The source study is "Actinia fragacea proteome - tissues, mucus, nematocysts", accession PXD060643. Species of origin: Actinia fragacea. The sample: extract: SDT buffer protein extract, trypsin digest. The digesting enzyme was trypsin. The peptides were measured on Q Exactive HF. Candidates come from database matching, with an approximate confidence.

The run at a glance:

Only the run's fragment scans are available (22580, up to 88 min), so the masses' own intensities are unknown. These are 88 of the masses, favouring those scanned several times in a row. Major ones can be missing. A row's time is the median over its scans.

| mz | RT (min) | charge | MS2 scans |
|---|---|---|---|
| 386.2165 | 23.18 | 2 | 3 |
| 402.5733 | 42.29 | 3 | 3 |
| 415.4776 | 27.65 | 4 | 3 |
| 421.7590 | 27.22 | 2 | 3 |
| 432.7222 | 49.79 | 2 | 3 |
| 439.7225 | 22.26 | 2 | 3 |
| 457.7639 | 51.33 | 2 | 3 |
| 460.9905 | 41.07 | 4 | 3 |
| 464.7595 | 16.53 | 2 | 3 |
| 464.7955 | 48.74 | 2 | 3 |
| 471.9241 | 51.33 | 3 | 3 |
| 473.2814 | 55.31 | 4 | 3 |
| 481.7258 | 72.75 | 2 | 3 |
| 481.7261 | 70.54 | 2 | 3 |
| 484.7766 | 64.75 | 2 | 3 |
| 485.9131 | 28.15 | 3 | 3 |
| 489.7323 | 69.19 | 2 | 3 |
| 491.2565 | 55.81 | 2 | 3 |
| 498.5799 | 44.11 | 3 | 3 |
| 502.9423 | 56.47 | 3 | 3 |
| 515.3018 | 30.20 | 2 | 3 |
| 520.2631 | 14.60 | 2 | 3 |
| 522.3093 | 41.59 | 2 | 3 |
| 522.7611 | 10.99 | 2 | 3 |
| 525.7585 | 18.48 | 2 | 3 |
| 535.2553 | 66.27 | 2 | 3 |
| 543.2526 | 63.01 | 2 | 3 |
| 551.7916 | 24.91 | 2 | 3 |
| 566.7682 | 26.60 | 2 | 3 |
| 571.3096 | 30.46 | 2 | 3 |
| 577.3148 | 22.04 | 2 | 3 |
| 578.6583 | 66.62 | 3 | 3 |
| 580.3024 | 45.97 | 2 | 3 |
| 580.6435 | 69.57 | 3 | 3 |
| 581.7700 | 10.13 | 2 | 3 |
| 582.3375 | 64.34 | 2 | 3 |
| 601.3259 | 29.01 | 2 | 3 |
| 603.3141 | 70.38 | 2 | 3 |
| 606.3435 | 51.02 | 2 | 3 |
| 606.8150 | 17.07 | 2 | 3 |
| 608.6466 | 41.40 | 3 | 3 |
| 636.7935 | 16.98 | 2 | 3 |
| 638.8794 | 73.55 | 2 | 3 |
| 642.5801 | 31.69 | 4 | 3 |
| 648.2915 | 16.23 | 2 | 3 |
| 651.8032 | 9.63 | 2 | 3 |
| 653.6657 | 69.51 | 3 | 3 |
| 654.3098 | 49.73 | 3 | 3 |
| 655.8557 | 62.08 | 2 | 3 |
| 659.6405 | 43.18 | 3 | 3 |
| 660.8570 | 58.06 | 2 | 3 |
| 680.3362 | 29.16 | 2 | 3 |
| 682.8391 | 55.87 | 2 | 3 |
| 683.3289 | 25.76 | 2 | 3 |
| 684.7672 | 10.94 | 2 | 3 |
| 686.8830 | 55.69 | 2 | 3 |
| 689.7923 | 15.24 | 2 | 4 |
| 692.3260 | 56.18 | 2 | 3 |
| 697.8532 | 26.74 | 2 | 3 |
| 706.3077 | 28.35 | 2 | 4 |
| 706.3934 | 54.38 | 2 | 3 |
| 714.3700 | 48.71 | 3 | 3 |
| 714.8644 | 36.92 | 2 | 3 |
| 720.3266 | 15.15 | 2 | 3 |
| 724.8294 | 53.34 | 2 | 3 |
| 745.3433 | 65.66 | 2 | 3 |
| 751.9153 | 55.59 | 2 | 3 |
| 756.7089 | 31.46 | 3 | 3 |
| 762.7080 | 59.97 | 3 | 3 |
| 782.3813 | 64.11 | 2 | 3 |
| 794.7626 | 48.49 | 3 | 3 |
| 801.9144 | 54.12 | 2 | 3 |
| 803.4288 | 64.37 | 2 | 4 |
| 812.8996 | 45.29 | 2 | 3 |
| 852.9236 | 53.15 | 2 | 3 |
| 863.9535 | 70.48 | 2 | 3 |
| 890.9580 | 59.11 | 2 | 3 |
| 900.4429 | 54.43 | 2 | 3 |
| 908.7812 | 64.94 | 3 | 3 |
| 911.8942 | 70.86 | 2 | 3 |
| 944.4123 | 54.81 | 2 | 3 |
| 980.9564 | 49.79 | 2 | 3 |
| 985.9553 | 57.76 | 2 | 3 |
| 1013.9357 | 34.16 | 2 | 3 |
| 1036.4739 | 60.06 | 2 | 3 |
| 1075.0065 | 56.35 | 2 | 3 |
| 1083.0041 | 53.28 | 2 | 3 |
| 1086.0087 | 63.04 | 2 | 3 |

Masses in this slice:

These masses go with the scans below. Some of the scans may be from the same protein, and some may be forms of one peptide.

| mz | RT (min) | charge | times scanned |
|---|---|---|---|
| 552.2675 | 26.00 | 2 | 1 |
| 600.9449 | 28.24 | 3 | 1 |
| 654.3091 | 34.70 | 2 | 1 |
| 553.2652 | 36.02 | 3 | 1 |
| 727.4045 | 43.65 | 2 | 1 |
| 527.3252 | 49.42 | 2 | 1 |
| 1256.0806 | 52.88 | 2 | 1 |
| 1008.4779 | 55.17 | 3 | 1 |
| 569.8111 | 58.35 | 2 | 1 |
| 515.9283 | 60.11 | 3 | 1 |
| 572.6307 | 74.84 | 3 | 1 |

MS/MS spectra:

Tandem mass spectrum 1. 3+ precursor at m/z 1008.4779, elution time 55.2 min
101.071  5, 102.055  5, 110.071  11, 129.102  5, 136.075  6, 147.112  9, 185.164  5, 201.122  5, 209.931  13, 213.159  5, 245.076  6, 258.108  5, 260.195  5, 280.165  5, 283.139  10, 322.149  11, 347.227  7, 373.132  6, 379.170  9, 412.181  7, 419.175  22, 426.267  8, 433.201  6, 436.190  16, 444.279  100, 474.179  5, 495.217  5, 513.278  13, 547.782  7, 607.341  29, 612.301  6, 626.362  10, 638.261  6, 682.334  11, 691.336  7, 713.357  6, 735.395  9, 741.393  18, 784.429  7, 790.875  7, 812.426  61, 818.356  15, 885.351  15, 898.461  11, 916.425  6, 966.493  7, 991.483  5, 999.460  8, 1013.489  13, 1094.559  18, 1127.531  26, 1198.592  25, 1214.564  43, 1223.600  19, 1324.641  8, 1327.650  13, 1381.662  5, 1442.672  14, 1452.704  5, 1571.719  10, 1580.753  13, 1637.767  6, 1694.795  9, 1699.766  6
Peptide candidates:
* VIYHIDAPGQETGAEDLSNDYQYPSLK (prob. 0.99)
From: Uncharacterized protein ZK1073.1-like (LOC116302426, A0A6P8IKT5, Actinia tenebrosa)
Peak identities: y1 = 147.112 | y2 = 260.195 | y3 = 347.227 | y4 = 444.279 | y5 = 607.341 | y6 = 735.395 | y7 = 898.461 | y8 = 1013.489 | y9 = 1127.531 | y10 = 1214.564 | y11 = 1327.650 | y12 = 1442.672 | y13 = 1571.719 | y15 = 1699.766 | b2 = 213.159 | b4 = 513.278 | b5 = 626.362 | b6 = 741.393 | b7 = 812.426 | b9 = 966.493 | b10 = 1094.559 | b10++ = 547.782 | b11 = 1223.600 | b11++ = 612.301 | b12 = 1324.641 | b13 = 1381.662 | b13++ = 691.336 | b14 = 1452.704 | y1-H2O = 129.102 | y4-H2O = 426.267 | b13-H2O++ = 682.334 | a2 = 185.164 | a7 = 784.429 | LS internal = 201.122 | ED internal = 245.076 | QE internal = 258.108 | PGQ internal = 283.139 | GAED internal = 373.132 | PGQE internal = 412.181 | immonium Q = 101.071 | immonium E = 102.055 | immonium H = 110.071 | immonium Y = 136.075

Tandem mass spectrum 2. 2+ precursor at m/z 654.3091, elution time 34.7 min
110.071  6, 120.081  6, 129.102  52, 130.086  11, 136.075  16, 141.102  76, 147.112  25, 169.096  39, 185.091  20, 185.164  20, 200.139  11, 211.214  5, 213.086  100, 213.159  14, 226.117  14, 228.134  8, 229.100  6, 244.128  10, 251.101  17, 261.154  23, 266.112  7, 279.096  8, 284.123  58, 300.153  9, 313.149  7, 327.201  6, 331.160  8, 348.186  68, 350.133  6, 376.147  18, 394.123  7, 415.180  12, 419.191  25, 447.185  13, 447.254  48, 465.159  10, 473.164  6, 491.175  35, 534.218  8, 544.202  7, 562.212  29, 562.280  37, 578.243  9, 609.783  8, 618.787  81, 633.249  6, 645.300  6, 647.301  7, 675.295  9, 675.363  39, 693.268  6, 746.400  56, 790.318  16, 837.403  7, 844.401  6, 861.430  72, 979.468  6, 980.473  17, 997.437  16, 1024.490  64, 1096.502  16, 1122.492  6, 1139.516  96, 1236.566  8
Peptide candidates:
* APDYDALDVSNK (prob. 0.99)
From: 60S ribosomal protein L23a-like (LOC116287309, A0A6P8H086, Actinia tenebrosa)
Peak identities: y1 = 147.112 | y2 = 261.154 | y3 = 348.186 | y4 = 447.254 | y5 = 562.280 | y6 = 675.363 | y7 = 746.400 | y8 = 861.430 | y9 = 1024.490 | y10 = 1139.516 | y11 = 1236.566 | y11++ = 618.787 | b2 = 169.096 | b3 = 284.123 | b4 = 447.185 | b5 = 562.212 | b6 = 633.249 | y1-H2O = 129.102 | y1-NH3 = 130.086 | y2-NH3 = 244.128 | y3-NH3 = 331.160 | y8-NH3 = 844.401 | y10-NH3 = 1122.492 | y11-H2O++ = 609.783 | b3-H2O = 266.112 | b5-H2O = 544.202 | a2 = 141.102 | a4 = 419.191 | a5 = 534.218 | prec-H2O++ = 645.300 | PD-CO internal = 185.091 | PD internal = 213.086 | DY-CO internal = 251.101 | DY internal = 279.096 | DAL internal = 300.153 | YDA internal = 350.133 | PDY internal = 376.147 | DYD internal = 394.123 | DALD internal = 415.180 | DYDA internal = 465.159 | PDYD internal = 491.175 | PDYDAL internal = 675.295 | immonium Y = 136.075

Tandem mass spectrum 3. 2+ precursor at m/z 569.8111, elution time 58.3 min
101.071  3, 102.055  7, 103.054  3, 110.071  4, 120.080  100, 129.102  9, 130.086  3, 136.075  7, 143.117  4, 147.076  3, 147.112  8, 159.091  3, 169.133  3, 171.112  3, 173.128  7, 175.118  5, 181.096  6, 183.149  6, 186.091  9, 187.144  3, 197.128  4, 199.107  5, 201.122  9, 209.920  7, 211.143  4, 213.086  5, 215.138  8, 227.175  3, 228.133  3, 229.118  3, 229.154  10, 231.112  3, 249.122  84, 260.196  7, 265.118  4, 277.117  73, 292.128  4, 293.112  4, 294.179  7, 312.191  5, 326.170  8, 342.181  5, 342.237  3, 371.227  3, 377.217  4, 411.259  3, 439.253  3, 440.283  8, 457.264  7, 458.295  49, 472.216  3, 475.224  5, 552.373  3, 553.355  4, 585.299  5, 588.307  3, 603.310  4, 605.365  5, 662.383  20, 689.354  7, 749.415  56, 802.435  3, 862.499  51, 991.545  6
Peptide candidates:
* FEISGFPTIK (prob. 0.99)
From: Probable protein disulfide-isomerase A4 isoform X1 (LOC116305047, A0A6P8IXX3, Actinia tenebrosa)
Peak identities: y1 = 147.112 | y2 = 260.196 | y4 = 458.295 | y5 = 605.365 | y6 = 662.383 | y7 = 749.415 | y8 = 862.499 | y9 = 991.545 | b2 = 277.117 | y1-H2O = 129.102 | y1-NH3 = 130.086 | y4-H2O = 440.283 | y5-H2O++ = 294.179 | a2 = 249.122 | PT-CO internal = 171.112 | IS-CO internal = 173.128 | PT-H2O internal = 181.096 | TI-CO internal = 187.144 | TI-H2O internal = 197.128 | PT internal = 199.107 | IS internal = 201.122 | TI internal = 215.138 | SGF internal = 292.128 | PTI internal = 312.191 | immonium E = 102.055 | immonium F = 120.080

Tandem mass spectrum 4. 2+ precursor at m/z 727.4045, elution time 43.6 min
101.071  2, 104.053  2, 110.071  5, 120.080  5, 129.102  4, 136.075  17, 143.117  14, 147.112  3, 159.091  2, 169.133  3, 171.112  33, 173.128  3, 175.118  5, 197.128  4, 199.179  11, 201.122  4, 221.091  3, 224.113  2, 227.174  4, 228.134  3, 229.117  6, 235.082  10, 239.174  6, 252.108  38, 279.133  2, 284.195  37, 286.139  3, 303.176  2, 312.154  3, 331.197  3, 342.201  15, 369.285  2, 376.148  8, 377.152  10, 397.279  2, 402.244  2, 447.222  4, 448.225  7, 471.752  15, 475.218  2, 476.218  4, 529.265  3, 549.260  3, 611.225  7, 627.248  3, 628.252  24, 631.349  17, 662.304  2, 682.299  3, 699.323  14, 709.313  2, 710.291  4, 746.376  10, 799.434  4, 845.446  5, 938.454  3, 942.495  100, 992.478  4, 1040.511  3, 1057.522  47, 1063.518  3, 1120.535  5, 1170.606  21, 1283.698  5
Peptide candidates:
* AVIIDPVDTQVQR (prob. 0.99)
From: Persulfide dioxygenase ETHE1, mitochondrial (LOC116287652, A0A6P8H1C3, Actinia tenebrosa)
Peak identities: y1 = 175.118 | y2 = 303.176 | y3 = 402.244 | y5 = 631.349 | y6 = 746.376 | y7 = 845.446 | y8 = 942.495 | y8++ = 471.752 | y9 = 1057.522 | y9++ = 529.265 | y10 = 1170.606 | y11 = 1283.698 | b2 = 171.112 | b3 = 284.195 | b4 = 397.279 | a2 = 143.117 | a4 = 369.285 | PV-CO internal = 169.133 | PV internal = 197.128 | II-CO internal = 199.179 | ID-CO internal = 201.122 | II internal = 227.174 | QV internal = 228.134 | ID internal = 229.117 | DPV internal = 312.154 | IID internal = 342.201 | immonium Q = 101.071

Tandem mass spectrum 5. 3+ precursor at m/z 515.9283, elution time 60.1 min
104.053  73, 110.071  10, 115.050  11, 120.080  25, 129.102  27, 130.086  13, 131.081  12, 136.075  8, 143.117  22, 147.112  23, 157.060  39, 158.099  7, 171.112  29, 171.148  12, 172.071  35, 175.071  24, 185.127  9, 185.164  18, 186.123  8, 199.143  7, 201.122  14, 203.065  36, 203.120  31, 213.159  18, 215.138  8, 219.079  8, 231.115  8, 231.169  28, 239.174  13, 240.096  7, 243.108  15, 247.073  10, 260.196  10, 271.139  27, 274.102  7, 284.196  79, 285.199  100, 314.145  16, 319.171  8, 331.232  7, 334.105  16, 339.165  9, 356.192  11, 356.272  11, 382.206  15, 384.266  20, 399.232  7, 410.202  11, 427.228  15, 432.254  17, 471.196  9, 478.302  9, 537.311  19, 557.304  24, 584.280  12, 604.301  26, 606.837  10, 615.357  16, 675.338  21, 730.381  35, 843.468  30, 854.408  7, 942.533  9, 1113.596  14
Peptide candidates:
* SDMVGNVIDHFALK (prob. 0.99)
From: Uncharacterized protein ZK1073.1-like (LOC116302426, A0A6P8IKT5, Actinia tenebrosa)
Peak identities: y1 = 147.112 | y2 = 260.196 | y3 = 331.232 | y4 = 478.302 | y5 = 615.357 | y6 = 730.381 | y7 = 843.468 | y8 = 942.533 | y10 = 1113.596 | y10++ = 557.304 | y11++ = 606.837 | b2 = 203.065 | b3 = 334.105 | y1-H2O = 129.102 | y1-NH3 = 130.086 | a2 = 175.071 | VGN internal = 271.139 | DHFA internal = 471.196 | immonium M = 104.053 | immonium H = 110.071 | immonium F = 120.080

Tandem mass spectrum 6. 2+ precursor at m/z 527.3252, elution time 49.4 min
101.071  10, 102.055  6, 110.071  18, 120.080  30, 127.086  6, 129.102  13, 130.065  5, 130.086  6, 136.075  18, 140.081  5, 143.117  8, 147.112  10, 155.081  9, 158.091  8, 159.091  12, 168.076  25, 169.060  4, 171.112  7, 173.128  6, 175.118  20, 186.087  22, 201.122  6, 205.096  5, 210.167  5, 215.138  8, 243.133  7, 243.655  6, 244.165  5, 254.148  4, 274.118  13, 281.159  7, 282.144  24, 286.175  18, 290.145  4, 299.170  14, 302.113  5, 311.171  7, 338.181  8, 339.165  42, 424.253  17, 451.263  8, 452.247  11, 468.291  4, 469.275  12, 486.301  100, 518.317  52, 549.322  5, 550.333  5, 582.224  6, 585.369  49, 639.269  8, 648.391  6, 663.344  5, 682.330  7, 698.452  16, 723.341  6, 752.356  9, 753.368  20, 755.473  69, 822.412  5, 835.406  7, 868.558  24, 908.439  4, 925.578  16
Peptide candidates:
* QGLGLVPTLR (prob. 0.99)
From: Uncharacterized protein ZK1073.1-like (LOC116302426, A0A6P8IKT5, Actinia tenebrosa)
Peak identities: y1 = 175.118 | y4 = 486.301 | y5 = 585.369 | y6 = 698.452 | y7 = 755.473 | y8 = 868.558 | y9 = 925.578 | b2 = 186.087 | b3 = 299.170 | b5 = 469.275 | y4-H2O = 468.291 | b2-H2O = 168.076 | b2-NH3 = 169.060 | b3-H2O = 281.159 | b3-NH3 = 282.144 | b4-H2O = 338.181 | b4-NH3 = 339.165 | b5-H2O = 451.263 | b5-NH3 = 452.247 | b6-H2O = 550.333 | a1 = 101.071 | a2 = 158.091 | prec-H2O++ = 518.317 | GL-CO internal = 143.117 | GL internal = 171.112 | TL internal = 215.138

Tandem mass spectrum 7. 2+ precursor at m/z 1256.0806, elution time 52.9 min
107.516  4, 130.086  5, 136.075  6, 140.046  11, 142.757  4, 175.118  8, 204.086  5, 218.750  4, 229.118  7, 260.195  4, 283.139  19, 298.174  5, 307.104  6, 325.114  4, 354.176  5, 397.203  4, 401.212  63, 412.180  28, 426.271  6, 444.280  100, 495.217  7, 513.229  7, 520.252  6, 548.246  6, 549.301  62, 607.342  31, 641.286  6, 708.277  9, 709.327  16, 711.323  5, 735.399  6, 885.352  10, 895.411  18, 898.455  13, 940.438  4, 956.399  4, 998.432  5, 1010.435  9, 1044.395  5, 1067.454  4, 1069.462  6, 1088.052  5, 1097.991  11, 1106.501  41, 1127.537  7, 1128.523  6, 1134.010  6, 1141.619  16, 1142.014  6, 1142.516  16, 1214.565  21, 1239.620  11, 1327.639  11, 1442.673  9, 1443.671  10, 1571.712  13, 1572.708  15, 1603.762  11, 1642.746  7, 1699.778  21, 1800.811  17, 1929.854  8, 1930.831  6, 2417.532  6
Compared with scan 1, the neutral mass is about 512.27 Da lighter. Shared peaks include scan 1's y6, y7, y9, y10, y11, y12, y13 and y15. Shifted by that mass: that scan's b11 to 711.323 (b7 here), b14 to 940.438 (b10 here).
Peptide candidates:
* IDAPGQETGAEDLSNDYQYPSLK (prob. 0.99)
From: Uncharacterized protein ZK1073.1-like (LOC116302426, A0A6P8IKT5, Actinia tenebrosa)
Peak identities: y2 = 260.195 | y4 = 444.280 | y5 = 607.342 | y6 = 735.399 | y7 = 898.455 | y9 = 1127.537 | y10 = 1214.565 | y11 = 1327.639 | y12 = 1442.673 | y13 = 1571.712 | y14 = 1642.746 | y15 = 1699.778 | y16 = 1800.811 | y17 = 1929.854 | y20++ = 1106.501 | y21++ = 1142.014 | b2 = 229.118 | b4 = 397.203 | b7 = 711.323 | b10 = 940.438 | b11 = 1069.462 | y1-NH3 = 130.086 | y4-H2O = 426.271 | y20-NH3++ = 1097.991 | PGQ internal = 283.139 | PSL internal = 298.174 | APGQ internal = 354.176 | PGQE internal = 412.180 | PGQET internal = 513.229 | immonium Y = 136.075 | y12 iso1 = 1443.671 | y13 iso1 = 1572.708

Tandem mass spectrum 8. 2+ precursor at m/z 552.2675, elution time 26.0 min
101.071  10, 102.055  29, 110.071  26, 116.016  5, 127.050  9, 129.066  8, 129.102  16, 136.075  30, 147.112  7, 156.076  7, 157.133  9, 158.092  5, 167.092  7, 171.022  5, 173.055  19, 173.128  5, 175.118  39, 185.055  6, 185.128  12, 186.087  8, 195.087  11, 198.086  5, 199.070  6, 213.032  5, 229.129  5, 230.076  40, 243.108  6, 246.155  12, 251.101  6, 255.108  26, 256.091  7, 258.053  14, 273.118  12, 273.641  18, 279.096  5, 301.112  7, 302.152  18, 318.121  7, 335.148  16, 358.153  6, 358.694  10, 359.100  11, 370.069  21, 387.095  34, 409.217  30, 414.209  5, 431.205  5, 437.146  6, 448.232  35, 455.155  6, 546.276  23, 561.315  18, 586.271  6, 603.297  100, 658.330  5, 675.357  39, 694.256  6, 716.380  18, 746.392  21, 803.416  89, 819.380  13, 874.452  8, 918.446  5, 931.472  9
Peptide candidates:
* GDGAGANILC(+57.02)R (prob. 0.99)
From: Uncharacterized protein ZK1073.1-like (LOC116302426, A0A6P8IKT5, Actinia tenebrosa)
Peak identities: y1 = 175.118 | y2 = 335.148 | y3 = 448.232 | y4 = 561.315 | y5 = 675.357 | y6 = 746.392 | y7 = 803.416 | y8 = 874.452 | y9 = 931.472 | b2 = 173.055 | b3 = 230.076 | b4 = 301.112 | y1-NH3 = 158.092 | y2-NH3 = 318.121 | y3-NH3 = 431.205 | y5-NH3 = 658.330 | a4 = 273.118 | GAG internal = 186.087 | GAN internal = 243.108

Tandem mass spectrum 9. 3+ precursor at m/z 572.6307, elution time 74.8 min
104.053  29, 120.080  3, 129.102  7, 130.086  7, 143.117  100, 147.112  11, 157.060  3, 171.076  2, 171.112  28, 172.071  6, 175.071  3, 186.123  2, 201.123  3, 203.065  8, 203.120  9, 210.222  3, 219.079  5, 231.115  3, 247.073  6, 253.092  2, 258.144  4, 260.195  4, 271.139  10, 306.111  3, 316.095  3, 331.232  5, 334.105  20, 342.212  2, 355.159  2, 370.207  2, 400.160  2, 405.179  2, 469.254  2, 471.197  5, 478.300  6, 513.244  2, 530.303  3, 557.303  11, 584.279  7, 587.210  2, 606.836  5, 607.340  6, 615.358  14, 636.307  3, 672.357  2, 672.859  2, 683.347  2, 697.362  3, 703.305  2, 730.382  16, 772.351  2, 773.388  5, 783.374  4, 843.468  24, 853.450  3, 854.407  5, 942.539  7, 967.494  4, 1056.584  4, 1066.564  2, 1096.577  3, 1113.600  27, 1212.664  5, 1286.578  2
Against scan 5, this peptide measures about 170.11 Da heavier. Shared peaks include scan 5's y4, y5, y6, y7, y8, y10, y10++ and y11++.
Peptide candidates:
* GLSDMVGNVIDHFALK (prob. 0.99)
From: Uncharacterized protein ZK1073.1-like (LOC116302426, A0A6P8IKT5, Actinia tenebrosa)
Peak identities: y1 = 147.112 | y2 = 260.195 | y3 = 331.232 | y4 = 478.300 | y5 = 615.358 | y6 = 730.382 | y7 = 843.468 | y8 = 942.539 | y9 = 1056.584 | y10 = 1113.600 | y10++ = 557.303 | y11 = 1212.664 | y11++ = 606.836 | y12++ = 672.357 | y14++ = 773.388 | b2 = 171.112 | b3 = 258.144 | y1-H2O = 129.102 | y1-NH3 = 130.086 | y10-NH3 = 1096.577 | b4-H2O = 355.159 | a2 = 143.117 | GN internal = 172.071 | SD-CO internal = 175.071 | LS internal = 201.123 | SD internal = 203.065 | MV-CO internal = 203.120 | DM-CO internal = 219.079 | MV internal = 231.115 | DM internal = 247.073 | DH internal = 253.092 | VGN internal = 271.139 | SDM-H2O internal = 316.095 | SDM internal = 334.105 | VGNV internal = 370.207 | DHF internal = 400.160 | HFAL internal = 469.254 | DHFA internal = 471.197 | IDHF internal = 513.244 | immonium M = 104.053 | immonium F = 120.080 | y11++ iso1 = 607.340 | y12++ iso1 = 672.859

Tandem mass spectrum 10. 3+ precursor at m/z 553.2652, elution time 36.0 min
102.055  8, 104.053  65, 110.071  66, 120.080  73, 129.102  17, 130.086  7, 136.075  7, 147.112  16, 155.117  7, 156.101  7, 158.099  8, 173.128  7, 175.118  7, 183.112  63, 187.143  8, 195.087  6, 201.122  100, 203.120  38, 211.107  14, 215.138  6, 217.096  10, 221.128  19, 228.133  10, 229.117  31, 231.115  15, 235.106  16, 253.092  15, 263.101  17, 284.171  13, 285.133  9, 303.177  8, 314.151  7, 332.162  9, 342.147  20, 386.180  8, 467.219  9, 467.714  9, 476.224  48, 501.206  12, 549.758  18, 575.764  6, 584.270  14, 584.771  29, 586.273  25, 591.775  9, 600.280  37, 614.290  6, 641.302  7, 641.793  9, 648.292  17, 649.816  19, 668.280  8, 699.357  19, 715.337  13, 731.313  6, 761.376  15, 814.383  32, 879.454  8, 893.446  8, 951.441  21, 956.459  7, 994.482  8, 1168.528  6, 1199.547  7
Peptide candidates:
* EVMVTFHDIGMNHK (prob. 0.99)
From: Uncharacterized protein ZK1073.1-like (LOC116302426, A0A6P8IKT5, Actinia tenebrosa)
Peak identities: y1 = 147.112 | y2 = 284.171 | y5 = 586.273 | y6 = 699.357 | y7 = 814.383 | y8 = 951.441 | y8++ = 476.224 | y9++ = 549.758 | y10 = 1199.547 | y10++ = 600.280 | y11++ = 649.816 | y12++ = 715.337 | b2 = 229.117 | y1-H2O = 129.102 | y1-NH3 = 130.086 | y8-H2O++ = 467.219 | y8-NH3++ = 467.714 | y11-NH3++ = 641.302 | b2-H2O = 211.107 | b3-H2O = 342.147 | a1 = 102.055 | a2 = 201.122 | a3 = 332.162 | VM-CO internal = 203.120 | VM internal = 231.115 | HD internal = 253.092 | FH internal = 285.133 | TFH internal = 386.180 | TFHD internal = 501.206 | immonium M = 104.053 | immonium H = 110.071 | immonium F = 120.080

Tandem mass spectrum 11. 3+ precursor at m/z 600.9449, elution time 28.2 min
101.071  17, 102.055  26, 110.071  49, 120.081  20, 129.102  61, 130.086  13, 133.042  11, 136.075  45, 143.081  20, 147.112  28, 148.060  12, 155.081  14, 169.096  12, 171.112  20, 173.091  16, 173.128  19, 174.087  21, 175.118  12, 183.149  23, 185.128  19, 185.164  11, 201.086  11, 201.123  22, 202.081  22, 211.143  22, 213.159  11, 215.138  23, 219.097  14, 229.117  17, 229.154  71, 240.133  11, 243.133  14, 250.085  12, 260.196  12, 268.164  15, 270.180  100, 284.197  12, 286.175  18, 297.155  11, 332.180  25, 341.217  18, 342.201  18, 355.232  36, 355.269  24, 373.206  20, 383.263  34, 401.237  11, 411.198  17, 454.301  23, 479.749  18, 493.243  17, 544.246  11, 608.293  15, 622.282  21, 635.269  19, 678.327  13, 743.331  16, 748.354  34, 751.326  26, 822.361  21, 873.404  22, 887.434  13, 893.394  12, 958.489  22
Peptide candidates:
* SMKPAYTEAAEEMQSK (prob. 0.90)
From: Probable protein disulfide-isomerase A4 isoform X1 (LOC116305047, A0A6P8IXX3, Actinia tenebrosa)
Peak identities: y1 = 147.112 | y4 = 493.243 | y5 = 622.282 | y6 = 751.326 | y7 = 822.361 | y8 = 893.394 | b6 = 678.327 | y1-H2O = 129.102 | y1-NH3 = 130.086 | y3-NH3++ = 173.091 | y11-NH3++ = 635.269 | immonium Q = 101.071 | immonium E = 102.055 | immonium Y = 136.075

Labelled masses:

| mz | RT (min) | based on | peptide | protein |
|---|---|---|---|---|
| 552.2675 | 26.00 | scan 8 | GDGAGANILC(+57.02)R | Uncharacterized protein ZK1073.1-like (A0A6P8IKT5) |
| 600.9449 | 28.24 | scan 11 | SMKPAYTEAAEEMQSK | Probable protein disulfide-isomerase A4 isoform X1 (A0A6P8IXX3) |
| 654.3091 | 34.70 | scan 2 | APDYDALDVSNK | 60S ribosomal protein L23a-like (A0A6P8H086) |
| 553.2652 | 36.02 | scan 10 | EVMVTFHDIGMNHK | Uncharacterized protein ZK1073.1-like (A0A6P8IKT5) |
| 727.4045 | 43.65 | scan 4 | AVIIDPVDTQVQR | Persulfide dioxygenase ETHE1, mitochondrial (A0A6P8H1C3) |
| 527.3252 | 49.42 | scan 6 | QGLGLVPTLR | Uncharacterized protein ZK1073.1-like (A0A6P8IKT5) |
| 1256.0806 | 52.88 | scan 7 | IDAPGQETGAEDLSNDYQYPSLK | Uncharacterized protein ZK1073.1-like (A0A6P8IKT5) |
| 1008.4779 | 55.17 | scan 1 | VIYHIDAPGQETGAEDLSNDYQYPSLK | Uncharacterized protein ZK1073.1-like (A0A6P8IKT5) |
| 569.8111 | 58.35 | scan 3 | FEISGFPTIK | Probable protein disulfide-isomerase A4 isoform X1 (A0A6P8IXX3) |
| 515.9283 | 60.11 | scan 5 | SDMVGNVIDHFALK | Uncharacterized protein ZK1073.1-like (A0A6P8IKT5) |
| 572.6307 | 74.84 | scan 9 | GLSDMVGNVIDHFALK | Uncharacterized protein ZK1073.1-like (A0A6P8IKT5) |

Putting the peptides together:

- Scans 1, 5, 6, 7, 8, 9 and 10: 7 peptides of Uncharacterized protein ZK1073.1-like (LOC116302426, A0A6P8IKT5, Actinia tenebrosa). These scans cover residues 38-51, 71-113, 119-129 and 303-312 of its 334 residues.
- Scans 3 and 11: 2 peptides of Probable protein disulfide-isomerase A4 isoform X1 (LOC116305047, A0A6P8IXX3, Actinia tenebrosa). These scans cover residues 552-567 and 588-597 of its 1111 residues.